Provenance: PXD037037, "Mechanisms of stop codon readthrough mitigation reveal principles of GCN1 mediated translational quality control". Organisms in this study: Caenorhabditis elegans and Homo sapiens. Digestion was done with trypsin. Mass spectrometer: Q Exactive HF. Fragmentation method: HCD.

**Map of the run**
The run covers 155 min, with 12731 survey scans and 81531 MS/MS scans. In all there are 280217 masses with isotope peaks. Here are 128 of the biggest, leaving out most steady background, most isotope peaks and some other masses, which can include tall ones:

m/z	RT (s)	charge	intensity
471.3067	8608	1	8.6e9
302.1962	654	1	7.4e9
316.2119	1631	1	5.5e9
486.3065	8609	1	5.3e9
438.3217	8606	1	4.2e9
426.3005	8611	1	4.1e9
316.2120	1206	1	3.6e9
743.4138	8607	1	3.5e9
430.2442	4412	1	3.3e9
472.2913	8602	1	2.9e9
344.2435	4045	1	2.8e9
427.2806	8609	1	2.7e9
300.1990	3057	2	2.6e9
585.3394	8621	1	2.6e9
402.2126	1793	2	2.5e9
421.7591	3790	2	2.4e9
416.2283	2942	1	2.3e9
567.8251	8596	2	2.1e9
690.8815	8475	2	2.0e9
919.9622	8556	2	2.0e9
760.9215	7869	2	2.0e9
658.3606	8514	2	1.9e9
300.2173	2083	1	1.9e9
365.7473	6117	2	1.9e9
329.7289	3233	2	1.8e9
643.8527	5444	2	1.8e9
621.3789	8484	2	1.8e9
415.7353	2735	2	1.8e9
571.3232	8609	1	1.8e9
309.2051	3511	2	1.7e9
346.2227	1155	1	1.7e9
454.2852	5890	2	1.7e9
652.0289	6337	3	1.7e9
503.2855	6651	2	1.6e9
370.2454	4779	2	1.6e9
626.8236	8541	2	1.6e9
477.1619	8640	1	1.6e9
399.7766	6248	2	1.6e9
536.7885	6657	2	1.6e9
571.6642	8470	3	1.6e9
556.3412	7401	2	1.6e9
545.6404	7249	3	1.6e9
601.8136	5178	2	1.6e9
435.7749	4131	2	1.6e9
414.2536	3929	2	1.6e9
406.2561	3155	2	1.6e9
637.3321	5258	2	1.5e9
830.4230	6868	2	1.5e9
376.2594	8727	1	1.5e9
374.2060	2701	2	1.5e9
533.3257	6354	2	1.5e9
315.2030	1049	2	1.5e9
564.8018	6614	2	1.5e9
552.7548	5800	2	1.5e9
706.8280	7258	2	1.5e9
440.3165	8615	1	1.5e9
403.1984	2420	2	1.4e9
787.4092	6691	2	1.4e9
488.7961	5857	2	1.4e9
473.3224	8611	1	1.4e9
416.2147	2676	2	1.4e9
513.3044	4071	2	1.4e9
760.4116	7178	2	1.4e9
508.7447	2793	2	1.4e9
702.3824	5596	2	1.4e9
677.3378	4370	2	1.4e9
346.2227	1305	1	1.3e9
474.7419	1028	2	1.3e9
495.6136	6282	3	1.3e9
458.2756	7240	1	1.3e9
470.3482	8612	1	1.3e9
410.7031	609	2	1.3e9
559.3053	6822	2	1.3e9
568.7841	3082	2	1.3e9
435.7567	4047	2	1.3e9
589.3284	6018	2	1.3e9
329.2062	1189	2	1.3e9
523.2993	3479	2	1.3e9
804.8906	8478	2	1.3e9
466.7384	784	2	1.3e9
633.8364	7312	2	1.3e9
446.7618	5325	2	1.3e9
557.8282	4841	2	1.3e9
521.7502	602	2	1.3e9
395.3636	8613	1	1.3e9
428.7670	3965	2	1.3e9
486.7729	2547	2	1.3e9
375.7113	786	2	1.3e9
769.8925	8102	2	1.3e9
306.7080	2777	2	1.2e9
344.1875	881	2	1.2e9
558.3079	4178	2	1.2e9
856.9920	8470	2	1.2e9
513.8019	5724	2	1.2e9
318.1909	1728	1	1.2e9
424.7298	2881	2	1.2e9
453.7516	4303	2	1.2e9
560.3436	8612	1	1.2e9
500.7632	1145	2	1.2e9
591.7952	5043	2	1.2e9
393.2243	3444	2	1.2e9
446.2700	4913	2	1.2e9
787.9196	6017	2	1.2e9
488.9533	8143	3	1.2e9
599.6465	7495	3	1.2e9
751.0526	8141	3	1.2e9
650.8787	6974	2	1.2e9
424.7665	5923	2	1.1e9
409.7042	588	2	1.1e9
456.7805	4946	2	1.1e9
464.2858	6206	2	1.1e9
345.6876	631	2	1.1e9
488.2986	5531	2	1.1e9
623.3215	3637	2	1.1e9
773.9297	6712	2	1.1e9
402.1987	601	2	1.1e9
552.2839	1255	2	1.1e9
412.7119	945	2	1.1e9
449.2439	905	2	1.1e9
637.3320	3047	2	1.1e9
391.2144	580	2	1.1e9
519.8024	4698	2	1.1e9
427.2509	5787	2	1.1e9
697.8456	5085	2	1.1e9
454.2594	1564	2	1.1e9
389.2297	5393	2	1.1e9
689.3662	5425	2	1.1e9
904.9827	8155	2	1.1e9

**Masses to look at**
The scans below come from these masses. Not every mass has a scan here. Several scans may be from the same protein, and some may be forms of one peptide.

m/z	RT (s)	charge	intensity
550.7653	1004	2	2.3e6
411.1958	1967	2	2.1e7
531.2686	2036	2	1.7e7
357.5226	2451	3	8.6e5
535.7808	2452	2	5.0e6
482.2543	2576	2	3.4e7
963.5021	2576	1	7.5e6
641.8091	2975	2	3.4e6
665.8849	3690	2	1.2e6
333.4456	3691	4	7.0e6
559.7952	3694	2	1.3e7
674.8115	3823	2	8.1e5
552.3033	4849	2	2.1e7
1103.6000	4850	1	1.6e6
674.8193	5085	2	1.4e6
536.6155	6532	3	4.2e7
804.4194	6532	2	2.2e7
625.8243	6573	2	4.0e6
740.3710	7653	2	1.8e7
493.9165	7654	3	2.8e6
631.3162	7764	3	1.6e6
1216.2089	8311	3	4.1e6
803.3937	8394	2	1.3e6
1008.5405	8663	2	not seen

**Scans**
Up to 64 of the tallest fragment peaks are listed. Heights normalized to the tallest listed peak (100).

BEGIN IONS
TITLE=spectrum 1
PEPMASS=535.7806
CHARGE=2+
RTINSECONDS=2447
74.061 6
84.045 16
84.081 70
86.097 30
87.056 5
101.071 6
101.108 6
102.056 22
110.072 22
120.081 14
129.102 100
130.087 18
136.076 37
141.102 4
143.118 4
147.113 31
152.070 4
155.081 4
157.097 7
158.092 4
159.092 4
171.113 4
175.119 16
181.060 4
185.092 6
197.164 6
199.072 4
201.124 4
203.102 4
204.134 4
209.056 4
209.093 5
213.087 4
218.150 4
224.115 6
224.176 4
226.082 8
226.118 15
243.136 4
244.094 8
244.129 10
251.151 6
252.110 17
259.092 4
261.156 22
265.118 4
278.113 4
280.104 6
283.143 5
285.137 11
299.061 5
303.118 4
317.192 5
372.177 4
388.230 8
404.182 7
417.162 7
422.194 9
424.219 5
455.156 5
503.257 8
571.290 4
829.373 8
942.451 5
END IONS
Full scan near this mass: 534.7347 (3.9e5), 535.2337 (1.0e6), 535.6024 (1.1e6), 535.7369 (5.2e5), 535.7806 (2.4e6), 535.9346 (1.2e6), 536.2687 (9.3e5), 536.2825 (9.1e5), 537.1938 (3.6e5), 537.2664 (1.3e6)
Call: KLEEFYNK
Confidence: 0.99
Source protein: Glutathione S-transferase 4 (gst-4, Q21355)
Fragment ions:
147.113,y1
261.156,y2
424.219,y3
571.290,y4
829.373,y6
942.451,y7
129.102,y1-H2O
130.087,y1-NH3
244.129,y2-NH3
224.176,b2-H2O
101.108,a1
372.177,internal-LEE
84.045,immonium E-H2O
84.081,immonium K-NH3
86.097,immonium L/I
87.056,immonium N
102.056,immonium E
120.081,immonium F
136.076,immonium Y

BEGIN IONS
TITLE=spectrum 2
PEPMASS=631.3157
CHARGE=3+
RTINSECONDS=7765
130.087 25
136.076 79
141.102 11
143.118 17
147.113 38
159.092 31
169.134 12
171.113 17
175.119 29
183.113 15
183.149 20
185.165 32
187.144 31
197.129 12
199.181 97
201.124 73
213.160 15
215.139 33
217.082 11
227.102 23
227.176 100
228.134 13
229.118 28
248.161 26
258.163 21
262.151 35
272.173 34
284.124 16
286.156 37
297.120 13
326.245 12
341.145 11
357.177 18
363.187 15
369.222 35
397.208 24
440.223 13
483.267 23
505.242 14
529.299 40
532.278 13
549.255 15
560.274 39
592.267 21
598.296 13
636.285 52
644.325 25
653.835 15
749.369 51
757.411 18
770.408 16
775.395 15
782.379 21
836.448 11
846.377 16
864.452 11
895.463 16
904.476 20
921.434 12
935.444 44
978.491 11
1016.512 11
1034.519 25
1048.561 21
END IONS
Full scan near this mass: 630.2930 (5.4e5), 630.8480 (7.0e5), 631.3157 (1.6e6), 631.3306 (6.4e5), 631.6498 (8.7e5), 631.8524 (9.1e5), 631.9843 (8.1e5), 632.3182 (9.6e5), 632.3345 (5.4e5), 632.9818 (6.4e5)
Call: PEGLYPIYITM(ox)DNPPR
Confidence: 0.99
Source protein: alpha-1,2-Mannosidase (mans-1, P90787)
Fragment ions:
175.119,y1
272.173,y2
369.222,y3
483.267,y4
598.296,y5
846.377,y7
227.102,b2
284.124,b3
397.208,b4
560.274,b5
770.408,b7
782.379,y7-CH4SO
895.463,y8-CH4SO
532.278,a5
136.076,immonium Y

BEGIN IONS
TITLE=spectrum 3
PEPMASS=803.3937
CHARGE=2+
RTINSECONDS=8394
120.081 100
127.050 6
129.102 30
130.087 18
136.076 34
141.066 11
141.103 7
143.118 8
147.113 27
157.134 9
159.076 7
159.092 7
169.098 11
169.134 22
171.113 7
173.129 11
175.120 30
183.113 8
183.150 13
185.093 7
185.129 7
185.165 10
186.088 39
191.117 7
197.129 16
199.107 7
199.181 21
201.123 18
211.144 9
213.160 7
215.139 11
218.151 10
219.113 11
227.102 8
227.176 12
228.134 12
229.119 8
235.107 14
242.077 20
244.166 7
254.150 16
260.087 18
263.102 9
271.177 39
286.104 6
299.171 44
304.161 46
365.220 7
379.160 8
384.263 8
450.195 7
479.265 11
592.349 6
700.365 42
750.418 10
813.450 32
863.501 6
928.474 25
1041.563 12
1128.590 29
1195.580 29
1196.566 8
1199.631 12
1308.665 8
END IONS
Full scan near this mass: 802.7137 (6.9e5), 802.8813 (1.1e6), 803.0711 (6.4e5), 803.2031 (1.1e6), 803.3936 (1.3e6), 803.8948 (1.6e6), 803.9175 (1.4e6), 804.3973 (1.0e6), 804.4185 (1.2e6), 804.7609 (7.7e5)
Call: GSDFASLDLPIADER
Confidence: 0.99
Source protein: Notch ligand osm-11 (osm-11, O45346)
Fragment ions:
175.120,y1
304.161,y2
700.365,y6
813.450,y7
928.474,y8
1041.563,y9
1128.590,y10
1199.631,y11
260.087,b3
127.050,b2-H2O
242.077,b3-H2O
120.081,immonium F

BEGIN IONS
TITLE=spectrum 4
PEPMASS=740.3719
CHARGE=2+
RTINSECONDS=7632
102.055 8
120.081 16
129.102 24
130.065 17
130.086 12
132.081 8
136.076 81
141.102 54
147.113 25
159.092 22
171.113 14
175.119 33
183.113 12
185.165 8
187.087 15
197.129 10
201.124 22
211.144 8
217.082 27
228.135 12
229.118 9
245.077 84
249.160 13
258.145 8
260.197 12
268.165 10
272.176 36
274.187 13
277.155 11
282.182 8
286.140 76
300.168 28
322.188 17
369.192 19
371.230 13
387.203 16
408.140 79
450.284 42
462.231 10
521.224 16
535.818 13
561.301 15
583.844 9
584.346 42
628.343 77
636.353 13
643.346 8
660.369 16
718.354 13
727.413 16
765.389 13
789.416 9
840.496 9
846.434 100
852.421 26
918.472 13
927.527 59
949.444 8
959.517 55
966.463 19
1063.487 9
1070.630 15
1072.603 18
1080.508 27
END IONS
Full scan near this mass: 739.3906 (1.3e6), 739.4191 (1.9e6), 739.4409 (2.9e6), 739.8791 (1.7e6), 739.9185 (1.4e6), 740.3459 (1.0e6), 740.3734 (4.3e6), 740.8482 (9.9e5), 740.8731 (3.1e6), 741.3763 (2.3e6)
Call: DEYLIGEVVASER
Confidence: 0.99
Source protein: Cytochrome b5 (cytb-5.1, Q93315)
Fragment ions:
175.119,y1
462.231,y4
561.301,y5
660.369,y6
789.416,y7
846.434,y8
959.517,y9
1072.603,y10
245.077,b2
408.140,b3
521.224,b4
643.346,y6-NH3
217.082,a2
258.145,internal-VAS
286.140,internal-GEV
102.055,immonium E
136.076,immonium Y

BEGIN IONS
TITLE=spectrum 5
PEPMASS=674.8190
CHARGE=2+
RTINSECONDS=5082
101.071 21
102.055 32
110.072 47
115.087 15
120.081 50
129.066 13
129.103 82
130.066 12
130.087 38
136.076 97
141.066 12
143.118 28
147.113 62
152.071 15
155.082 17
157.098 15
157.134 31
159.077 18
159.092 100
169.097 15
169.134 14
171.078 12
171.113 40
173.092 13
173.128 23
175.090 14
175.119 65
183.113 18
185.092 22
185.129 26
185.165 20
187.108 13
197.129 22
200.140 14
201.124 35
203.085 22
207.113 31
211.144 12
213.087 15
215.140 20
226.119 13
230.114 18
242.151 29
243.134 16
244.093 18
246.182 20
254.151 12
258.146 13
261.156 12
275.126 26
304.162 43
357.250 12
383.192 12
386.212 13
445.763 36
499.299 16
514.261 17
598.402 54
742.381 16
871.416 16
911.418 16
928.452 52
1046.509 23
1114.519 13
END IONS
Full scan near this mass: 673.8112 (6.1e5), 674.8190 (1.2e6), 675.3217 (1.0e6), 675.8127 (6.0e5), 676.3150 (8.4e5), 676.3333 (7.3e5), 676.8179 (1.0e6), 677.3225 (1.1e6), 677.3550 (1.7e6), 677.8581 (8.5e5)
Call: YAWGENELRPN
Confidence: 0.95
Source protein: alpha-1,2-Mannosidase (mans-1, P90787)
Fragment ions:
230.114,y2
386.212,y3
499.299,y4
742.381,y6
871.416,y7
928.452,y8
1114.519,y9
213.087,y2-NH3
911.418,y8-NH3
207.113,a2
102.055,immonium E
136.076,immonium Y
159.092,immonium W

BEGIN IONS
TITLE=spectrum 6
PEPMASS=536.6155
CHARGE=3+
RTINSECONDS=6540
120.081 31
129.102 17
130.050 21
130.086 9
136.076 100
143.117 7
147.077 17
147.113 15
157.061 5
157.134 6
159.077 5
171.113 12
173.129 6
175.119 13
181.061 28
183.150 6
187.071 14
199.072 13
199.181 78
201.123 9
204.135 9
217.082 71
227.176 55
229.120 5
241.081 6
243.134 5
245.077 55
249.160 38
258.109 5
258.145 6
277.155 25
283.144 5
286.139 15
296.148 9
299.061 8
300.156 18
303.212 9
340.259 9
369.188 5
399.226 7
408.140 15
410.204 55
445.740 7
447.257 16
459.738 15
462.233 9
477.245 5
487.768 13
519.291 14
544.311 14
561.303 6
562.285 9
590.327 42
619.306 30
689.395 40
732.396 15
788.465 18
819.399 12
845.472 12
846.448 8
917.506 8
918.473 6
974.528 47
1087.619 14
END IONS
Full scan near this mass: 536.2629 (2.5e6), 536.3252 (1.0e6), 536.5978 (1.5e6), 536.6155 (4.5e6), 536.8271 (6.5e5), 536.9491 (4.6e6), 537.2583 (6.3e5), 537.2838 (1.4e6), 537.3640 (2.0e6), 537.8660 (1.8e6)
Against scan 4, this peptide measures about 128.10 Da heavier. The peaks in common include scan 4's b2 and b3. Moved by the same mass: scan 4's y1 to 303.212 (y2 here), y4 to 590.327 (y5 here), y5 to 689.395 (y6 here), y6 to 788.465 (y7 here), y7 to 917.506 (y8 here).
Call: DEYLIGEVVASERK
Confidence: 0.99
Source protein: Cytochrome b5 (cytb-5.1, Q93315)
Fragment ions:
147.113,y1
303.212,y2
519.291,y4
590.327,y5
689.395,y6
788.465,y7
917.506,y8
974.528,y9
487.768,y9++
1087.619,y10
544.311,y10++
245.077,b2
408.140,b3
129.102,y1-H2O
130.086,y1-NH3
217.082,a2
143.117,internal-IG-CO
159.077,internal-AS
171.113,internal-IG
187.071,internal-GE
199.181,internal-LI-CO
201.123,internal-EV-CO
227.176,internal-LI
229.120,internal-EV
249.160,internal-YL-CO
258.145,internal-VAS
277.155,internal-YL
286.139,internal-GEV
300.156,internal-IGE
399.226,internal-IGEV
136.076,immonium Y

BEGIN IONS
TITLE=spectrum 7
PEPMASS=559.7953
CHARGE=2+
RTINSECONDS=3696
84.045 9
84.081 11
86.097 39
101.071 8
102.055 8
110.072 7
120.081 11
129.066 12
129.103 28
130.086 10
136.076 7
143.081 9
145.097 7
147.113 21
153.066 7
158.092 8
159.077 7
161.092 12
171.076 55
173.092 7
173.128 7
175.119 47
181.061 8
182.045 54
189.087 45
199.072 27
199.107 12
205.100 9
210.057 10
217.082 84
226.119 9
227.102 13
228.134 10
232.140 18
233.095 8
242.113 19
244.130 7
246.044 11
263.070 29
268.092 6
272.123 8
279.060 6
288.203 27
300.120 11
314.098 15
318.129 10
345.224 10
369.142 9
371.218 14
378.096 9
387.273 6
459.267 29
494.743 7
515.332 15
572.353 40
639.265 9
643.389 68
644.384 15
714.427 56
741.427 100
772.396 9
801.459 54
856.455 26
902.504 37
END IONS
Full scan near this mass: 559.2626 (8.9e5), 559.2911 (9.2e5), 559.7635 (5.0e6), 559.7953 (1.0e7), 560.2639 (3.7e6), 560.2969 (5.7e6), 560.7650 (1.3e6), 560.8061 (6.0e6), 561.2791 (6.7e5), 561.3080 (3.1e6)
Call: TDTSAALNIGR
Confidence: 0.99
Source protein: Large ribosomal subunit protein uL18m (mrpl-18, P34378)
Fragment ions:
175.119,y1
232.140,y2
345.224,y3
459.267,y4
572.353,y5
643.389,y6
714.427,y7
801.459,y8
902.504,y9
217.082,b2
318.129,b3
158.092,y1-NH3
199.072,b2-H2O
300.120,b3-H2O
189.087,a2
143.081,internal-AA
159.077,internal-SA
228.134,internal-LN
86.097,immonium L/I
Probably mixed in: DM(ox)DPEQVLR (2+, m/z 559.76): b2 263.070, y2 288.203, b3 378.096, y3 387.273, y4 515.332, y6 741.427, y7 856.455

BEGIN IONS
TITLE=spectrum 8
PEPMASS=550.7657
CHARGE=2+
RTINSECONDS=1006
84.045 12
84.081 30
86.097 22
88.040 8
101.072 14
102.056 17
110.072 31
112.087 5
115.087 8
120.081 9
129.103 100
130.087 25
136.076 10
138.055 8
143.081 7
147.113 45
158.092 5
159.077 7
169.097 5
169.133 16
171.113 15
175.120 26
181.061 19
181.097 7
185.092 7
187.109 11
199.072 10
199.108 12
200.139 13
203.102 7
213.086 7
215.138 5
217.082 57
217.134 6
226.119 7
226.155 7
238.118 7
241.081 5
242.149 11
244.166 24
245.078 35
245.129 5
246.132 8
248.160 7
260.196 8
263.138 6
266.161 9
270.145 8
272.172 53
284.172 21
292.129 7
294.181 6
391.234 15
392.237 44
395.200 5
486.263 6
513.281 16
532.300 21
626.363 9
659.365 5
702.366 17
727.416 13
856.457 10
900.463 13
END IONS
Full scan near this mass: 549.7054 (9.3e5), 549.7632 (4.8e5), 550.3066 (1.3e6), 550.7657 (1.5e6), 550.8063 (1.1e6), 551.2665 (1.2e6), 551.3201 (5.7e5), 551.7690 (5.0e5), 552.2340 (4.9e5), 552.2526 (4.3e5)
Call: DEETLTQHK
Confidence: 0.99
Source protein: Ubiquilin (ubql-1, G5EFF7)
Fragment ions:
147.113,y1
284.172,y2
513.281,y4
626.363,y5
727.416,y6
856.457,y7
245.078,b2
129.103,y1-H2O
130.087,y1-NH3
266.161,y2-H2O
395.200,y3-NH3
88.040,a1
217.082,a2
84.045,immonium E-H2O
84.081,immonium K-NH3
86.097,immonium L/I
101.072,immonium Q
102.056,immonium E
110.072,immonium H

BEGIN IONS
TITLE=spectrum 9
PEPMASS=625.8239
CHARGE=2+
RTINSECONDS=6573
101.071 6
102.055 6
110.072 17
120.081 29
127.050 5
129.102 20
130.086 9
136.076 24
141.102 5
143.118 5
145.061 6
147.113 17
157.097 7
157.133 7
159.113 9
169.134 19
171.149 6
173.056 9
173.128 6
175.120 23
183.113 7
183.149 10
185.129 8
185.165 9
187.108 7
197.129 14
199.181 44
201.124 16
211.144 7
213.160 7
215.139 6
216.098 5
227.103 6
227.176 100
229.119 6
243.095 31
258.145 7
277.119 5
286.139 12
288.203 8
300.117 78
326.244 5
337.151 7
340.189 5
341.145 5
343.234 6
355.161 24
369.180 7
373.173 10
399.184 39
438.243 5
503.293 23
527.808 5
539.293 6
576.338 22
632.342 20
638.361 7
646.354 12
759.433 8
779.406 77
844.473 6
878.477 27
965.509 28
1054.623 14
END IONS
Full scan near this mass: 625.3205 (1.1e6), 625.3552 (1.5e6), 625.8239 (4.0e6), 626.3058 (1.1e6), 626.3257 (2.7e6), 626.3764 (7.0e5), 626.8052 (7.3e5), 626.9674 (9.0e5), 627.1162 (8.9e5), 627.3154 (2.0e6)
Call: GDLSVFETNIR
Confidence: 0.99
Source protein: alpha-1,2-Mannosidase (mans-1, P90787)
Fragment ions:
175.120,y1
288.203,y2
503.293,y4
632.342,y5
779.406,y6
878.477,y7
965.509,y8
173.056,b2
286.139,b3
373.173,b4
355.161,b4-H2O
145.061,a2
258.145,a3
102.055,immonium E
120.081,immonium F

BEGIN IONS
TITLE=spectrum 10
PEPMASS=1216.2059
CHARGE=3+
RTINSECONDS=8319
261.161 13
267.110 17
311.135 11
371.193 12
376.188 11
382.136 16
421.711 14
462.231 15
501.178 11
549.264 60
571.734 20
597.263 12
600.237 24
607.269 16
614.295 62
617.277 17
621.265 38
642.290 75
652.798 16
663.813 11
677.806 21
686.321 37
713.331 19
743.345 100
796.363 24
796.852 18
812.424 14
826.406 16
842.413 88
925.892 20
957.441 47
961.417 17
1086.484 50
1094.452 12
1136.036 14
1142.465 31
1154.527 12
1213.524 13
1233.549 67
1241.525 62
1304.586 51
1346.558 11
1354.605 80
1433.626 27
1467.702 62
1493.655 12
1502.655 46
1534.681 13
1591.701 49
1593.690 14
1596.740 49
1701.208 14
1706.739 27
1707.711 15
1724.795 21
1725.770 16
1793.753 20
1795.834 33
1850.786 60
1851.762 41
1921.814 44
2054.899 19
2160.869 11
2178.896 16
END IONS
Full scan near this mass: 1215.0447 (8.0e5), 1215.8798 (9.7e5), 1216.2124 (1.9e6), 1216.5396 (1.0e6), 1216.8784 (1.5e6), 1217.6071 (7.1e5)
Call: FLDEHPGGC(cam)EVLLEQAGSDGTEAFEDVGHSTDAR with an M+1 precursor
Confidence: 0.90
Source protein: Cytochrome b5 (cytb-5.1, Q93315)
Fragment ions:
462.231,y4
549.264,y5
686.321,y6
743.345,y7
842.413,y8
421.711,y8++
957.441,y9
1086.484,y10
1233.549,y11
617.277,y11++
1304.586,y12
652.798,y12++
1433.626,y13
1534.681,y14
1591.701,y15
1706.739,y16
1793.753,y17
1850.786,y18
925.892,y18++
1921.814,y19
961.417,y19++
2178.896,y21
1502.655,y29++
261.161,b2
376.188,b3
642.290,b5
796.363,b7
1142.465,b10
571.734,b10++
1241.525,b11
621.265,b11++
1354.605,b12
677.806,b12++
1467.702,b13
1596.740,b14
1724.795,b15
1795.834,b16
2054.899,b19
1493.655,y29-H2O++
614.295,a5
267.110,internal-EH
371.193,internal-LEQ
382.136,internal-DEH
501.178,internal-PGGC(cam)E

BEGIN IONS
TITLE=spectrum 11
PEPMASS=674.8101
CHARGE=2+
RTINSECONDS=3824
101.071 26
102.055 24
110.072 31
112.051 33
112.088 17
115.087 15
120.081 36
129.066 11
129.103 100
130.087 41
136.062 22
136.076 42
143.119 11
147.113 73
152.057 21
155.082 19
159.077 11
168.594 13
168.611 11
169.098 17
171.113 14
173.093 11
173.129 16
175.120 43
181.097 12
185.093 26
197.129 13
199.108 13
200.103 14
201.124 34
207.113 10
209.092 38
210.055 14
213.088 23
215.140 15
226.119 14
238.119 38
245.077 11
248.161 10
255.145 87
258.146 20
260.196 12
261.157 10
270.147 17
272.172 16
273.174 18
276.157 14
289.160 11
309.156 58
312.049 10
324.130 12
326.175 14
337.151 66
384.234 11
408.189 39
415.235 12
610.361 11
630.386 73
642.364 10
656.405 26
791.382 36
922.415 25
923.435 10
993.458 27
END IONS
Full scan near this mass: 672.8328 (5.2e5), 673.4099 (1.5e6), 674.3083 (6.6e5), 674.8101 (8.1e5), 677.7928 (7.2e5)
Call: EPGAAMSADELEK with an M+1 precursor
Confidence: 0.90
Source protein: mRNA-decapping enzyme 1 (dcap-1, Q9N363)
Fragment ions:
147.113,y1
276.157,y2
791.382,y7
922.415,y8
993.458,y9
129.103,y1-H2O
130.087,y1-NH3
258.146,y2-H2O
209.092,b2-H2O
337.151,b4-H2O
408.189,b5-H2O
102.055,a1
199.108,a2
200.103,internal-GAA
226.119,internal-PGA

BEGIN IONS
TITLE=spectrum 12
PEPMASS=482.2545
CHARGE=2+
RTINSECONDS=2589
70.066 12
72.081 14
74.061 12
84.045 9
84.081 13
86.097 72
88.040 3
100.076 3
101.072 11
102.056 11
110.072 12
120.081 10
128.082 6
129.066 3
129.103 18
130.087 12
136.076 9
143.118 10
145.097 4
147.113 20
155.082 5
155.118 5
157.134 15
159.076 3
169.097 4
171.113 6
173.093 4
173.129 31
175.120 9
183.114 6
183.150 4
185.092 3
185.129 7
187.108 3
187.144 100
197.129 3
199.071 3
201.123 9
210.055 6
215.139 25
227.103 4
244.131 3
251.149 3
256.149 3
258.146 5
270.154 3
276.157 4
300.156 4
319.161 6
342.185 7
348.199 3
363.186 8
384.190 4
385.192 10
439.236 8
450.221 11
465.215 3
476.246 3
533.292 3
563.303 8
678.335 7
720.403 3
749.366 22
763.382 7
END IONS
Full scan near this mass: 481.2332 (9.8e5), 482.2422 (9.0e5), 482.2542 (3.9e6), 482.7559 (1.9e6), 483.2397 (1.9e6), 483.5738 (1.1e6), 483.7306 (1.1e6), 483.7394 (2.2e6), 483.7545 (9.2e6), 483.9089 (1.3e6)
Call: TLADISSEK
Confidence: 0.99
Source protein: Methyltransferase domain-containing protein (rips-1, O01593)
Fragment ions:
147.113,y1
276.157,y2
363.186,y3
450.221,y4
563.303,y5
678.335,y6
749.366,y7
215.139,b2
129.103,y1-H2O
130.087,y1-NH3
258.146,y2-H2O
197.129,b2-H2O
74.061,a1
187.144,a2
157.134,internal-LA-CO
173.129,internal-IS-CO
183.114,internal-IS-H2O
185.129,internal-LA
201.123,internal-IS
300.156,internal-LAD
84.045,immonium E-H2O
84.081,immonium K-NH3
86.097,immonium L/I
88.040,immonium D
102.056,immonium E

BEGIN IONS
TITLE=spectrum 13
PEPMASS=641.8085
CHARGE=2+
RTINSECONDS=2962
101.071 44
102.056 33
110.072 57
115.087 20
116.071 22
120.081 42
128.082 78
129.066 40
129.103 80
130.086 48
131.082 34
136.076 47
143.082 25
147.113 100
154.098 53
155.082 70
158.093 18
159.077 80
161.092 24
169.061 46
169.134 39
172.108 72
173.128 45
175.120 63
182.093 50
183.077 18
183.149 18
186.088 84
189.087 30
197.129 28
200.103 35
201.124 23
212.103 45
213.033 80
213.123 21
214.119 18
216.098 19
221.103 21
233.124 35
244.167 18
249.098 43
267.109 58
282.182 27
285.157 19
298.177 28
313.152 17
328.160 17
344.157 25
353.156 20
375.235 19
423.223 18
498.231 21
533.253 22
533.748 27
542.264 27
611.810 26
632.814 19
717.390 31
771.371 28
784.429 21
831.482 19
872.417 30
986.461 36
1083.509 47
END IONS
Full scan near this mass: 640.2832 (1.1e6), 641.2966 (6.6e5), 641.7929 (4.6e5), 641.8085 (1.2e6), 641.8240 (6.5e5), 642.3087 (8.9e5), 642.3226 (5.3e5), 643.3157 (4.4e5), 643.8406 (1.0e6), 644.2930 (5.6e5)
Call: QAPNTGYQFEK
Confidence: 0.99
Source protein: Large ribosomal subunit protein uL18m (mrpl-18, P34378)
Fragment ions:
147.113,y1
423.223,y3
771.371,y6
872.417,y7
986.461,y8
1083.509,y9
542.264,y9++
200.103,b2
129.103,y1-H2O
130.086,y1-NH3
533.253,y9-H2O++
533.748,y9-NH3++
182.093,b2-H2O
183.077,b2-NH3
101.071,a1
172.108,a2
313.152,internal-PNT
102.056,immonium E
120.081,immonium F
136.076,immonium Y

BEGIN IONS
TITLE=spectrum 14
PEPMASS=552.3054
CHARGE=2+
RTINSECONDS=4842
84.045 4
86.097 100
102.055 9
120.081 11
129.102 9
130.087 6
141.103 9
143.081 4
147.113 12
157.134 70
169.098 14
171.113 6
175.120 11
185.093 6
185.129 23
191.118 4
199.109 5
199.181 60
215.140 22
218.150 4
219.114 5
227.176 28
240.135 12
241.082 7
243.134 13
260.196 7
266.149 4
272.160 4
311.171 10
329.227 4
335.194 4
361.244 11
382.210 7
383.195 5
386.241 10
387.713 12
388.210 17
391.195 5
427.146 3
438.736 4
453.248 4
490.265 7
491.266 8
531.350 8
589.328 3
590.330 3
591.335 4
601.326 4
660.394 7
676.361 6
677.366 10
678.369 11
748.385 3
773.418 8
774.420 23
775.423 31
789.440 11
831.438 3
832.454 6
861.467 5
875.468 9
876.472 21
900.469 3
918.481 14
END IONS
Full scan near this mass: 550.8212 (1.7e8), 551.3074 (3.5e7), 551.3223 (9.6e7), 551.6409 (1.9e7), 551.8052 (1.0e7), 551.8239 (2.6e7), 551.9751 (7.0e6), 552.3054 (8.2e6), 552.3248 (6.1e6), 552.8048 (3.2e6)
Call: ALEEEGLTLK with an M+1 precursor
Confidence: 0.99
Source protein: Large ribosomal subunit protein uL18m (mrpl-18, P34378)
Fragment ions:
147.113,y1
260.196,y2
361.244,y3
531.350,y5
660.394,y6
789.440,y7
918.481,y8
185.129,b2
129.102,y1-H2O
130.087,y1-NH3
900.469,y8-H2O
157.134,a2
272.160,internal-GLT
84.045,immonium E-H2O
86.097,immonium L/I
102.055,immonium E

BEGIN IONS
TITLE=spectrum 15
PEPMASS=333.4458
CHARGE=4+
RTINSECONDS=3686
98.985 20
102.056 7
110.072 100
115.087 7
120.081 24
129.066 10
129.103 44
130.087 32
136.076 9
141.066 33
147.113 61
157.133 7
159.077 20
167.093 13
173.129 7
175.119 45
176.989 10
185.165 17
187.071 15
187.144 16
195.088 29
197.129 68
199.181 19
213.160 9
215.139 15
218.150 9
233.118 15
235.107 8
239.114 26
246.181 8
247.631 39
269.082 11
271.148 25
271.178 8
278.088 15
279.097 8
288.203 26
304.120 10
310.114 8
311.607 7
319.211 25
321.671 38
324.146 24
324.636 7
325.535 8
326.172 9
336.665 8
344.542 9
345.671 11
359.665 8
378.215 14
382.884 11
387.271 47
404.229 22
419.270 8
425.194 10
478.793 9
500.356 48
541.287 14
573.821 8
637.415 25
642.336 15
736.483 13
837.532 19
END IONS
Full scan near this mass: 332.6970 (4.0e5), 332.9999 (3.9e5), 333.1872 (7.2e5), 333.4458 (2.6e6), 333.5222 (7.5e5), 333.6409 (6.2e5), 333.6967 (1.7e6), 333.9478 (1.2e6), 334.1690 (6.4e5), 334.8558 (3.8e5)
Call: IADGHTVHLVIR
Confidence: 0.99
Source protein: Ubiquilin (ubql-1, G5EFF7)
Fragment ions:
175.119,y1
288.203,y2
387.271,y3
500.356,y4
637.415,y5
319.211,y5++
736.483,y6
837.532,y7
419.270,y7++
325.535,y8+++
344.542,y9+++
573.821,y10++
382.884,y10+++
271.178,y2-NH3
478.793,y8-H2O++
157.133,a2
310.114,internal-DGH
110.072,immonium H

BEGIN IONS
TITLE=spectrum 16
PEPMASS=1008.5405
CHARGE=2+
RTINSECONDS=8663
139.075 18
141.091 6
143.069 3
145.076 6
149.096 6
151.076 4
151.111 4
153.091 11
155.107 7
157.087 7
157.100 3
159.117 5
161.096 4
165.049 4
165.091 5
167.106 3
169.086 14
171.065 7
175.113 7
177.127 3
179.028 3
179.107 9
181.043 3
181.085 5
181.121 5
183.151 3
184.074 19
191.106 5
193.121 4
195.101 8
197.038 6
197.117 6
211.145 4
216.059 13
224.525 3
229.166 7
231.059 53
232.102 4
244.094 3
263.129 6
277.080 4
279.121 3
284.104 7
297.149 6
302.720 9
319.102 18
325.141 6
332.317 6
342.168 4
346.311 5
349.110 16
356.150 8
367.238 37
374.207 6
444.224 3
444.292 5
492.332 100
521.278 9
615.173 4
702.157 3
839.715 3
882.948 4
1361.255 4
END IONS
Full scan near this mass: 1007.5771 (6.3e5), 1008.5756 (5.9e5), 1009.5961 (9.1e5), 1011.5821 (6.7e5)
Call: unknown

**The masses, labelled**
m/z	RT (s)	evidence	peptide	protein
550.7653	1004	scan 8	DEETLTQHK	ubql-1
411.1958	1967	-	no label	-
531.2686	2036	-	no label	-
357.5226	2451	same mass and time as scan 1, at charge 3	KLEEFYNK	gst-4
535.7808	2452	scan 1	KLEEFYNK	gst-4
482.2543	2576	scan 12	TLADISSEK	rips-1
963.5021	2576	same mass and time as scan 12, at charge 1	TLADISSEK	rips-1
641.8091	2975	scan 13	QAPNTGYQFEK	mrpl-18
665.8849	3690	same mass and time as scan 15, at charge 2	IADGHTVHLVIR	ubql-1
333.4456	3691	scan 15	IADGHTVHLVIR	ubql-1
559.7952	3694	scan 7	TDTSAALNIGR	mrpl-18
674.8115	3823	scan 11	EPGAAMSADELEK with an M+1 precursor	dcap-1
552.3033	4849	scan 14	ALEEEGLTLK with an M+1 precursor	mrpl-18
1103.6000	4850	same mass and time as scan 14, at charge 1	ALEEEGLTLK with an M+1 precursor	mrpl-18
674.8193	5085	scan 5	YAWGENELRPN	mans-1
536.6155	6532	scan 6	DEYLIGEVVASERK	cytb-5.1
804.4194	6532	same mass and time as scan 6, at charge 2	DEYLIGEVVASERK	cytb-5.1
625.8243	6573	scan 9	GDLSVFETNIR	mans-1
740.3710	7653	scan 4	DEYLIGEVVASER	cytb-5.1
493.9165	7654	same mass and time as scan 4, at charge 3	DEYLIGEVVASER	cytb-5.1
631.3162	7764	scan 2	PEGLYPIYITM(ox)DNPPR	mans-1
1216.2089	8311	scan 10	FLDEHPGGC(cam)EVLLEQAGSDGTEAFEDVGHSTDAR with an M+1 precursor	cytb-5.1
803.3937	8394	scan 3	GSDFASLDLPIADER	osm-11
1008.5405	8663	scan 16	no label	-

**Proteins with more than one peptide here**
- Scans 2, 5 and 9: 3 peptides of alpha-1,2-Mannosidase (mans-1, P90787). These scans cover residues 107-117, 170-180 and 281-296 of its 540 residues.
- Scans 4, 6 and 10: 3 peptides of Cytochrome b5 (cytb-5.1, Q93315). These scans cover residues 35-68 and 72-85 of its 134 residues.
- Scans 7, 13 and 14: 3 peptides of Large ribosomal subunit protein uL18m (mrpl-18, P34378). These scans cover residues 23-33, 83-93 and 128-137 of its 170 residues.
- Scans 8 and 15: 2 peptides of Ubiquilin (ubql-1, G5EFF7). These scans cover residues 59-79 of its 502 residues.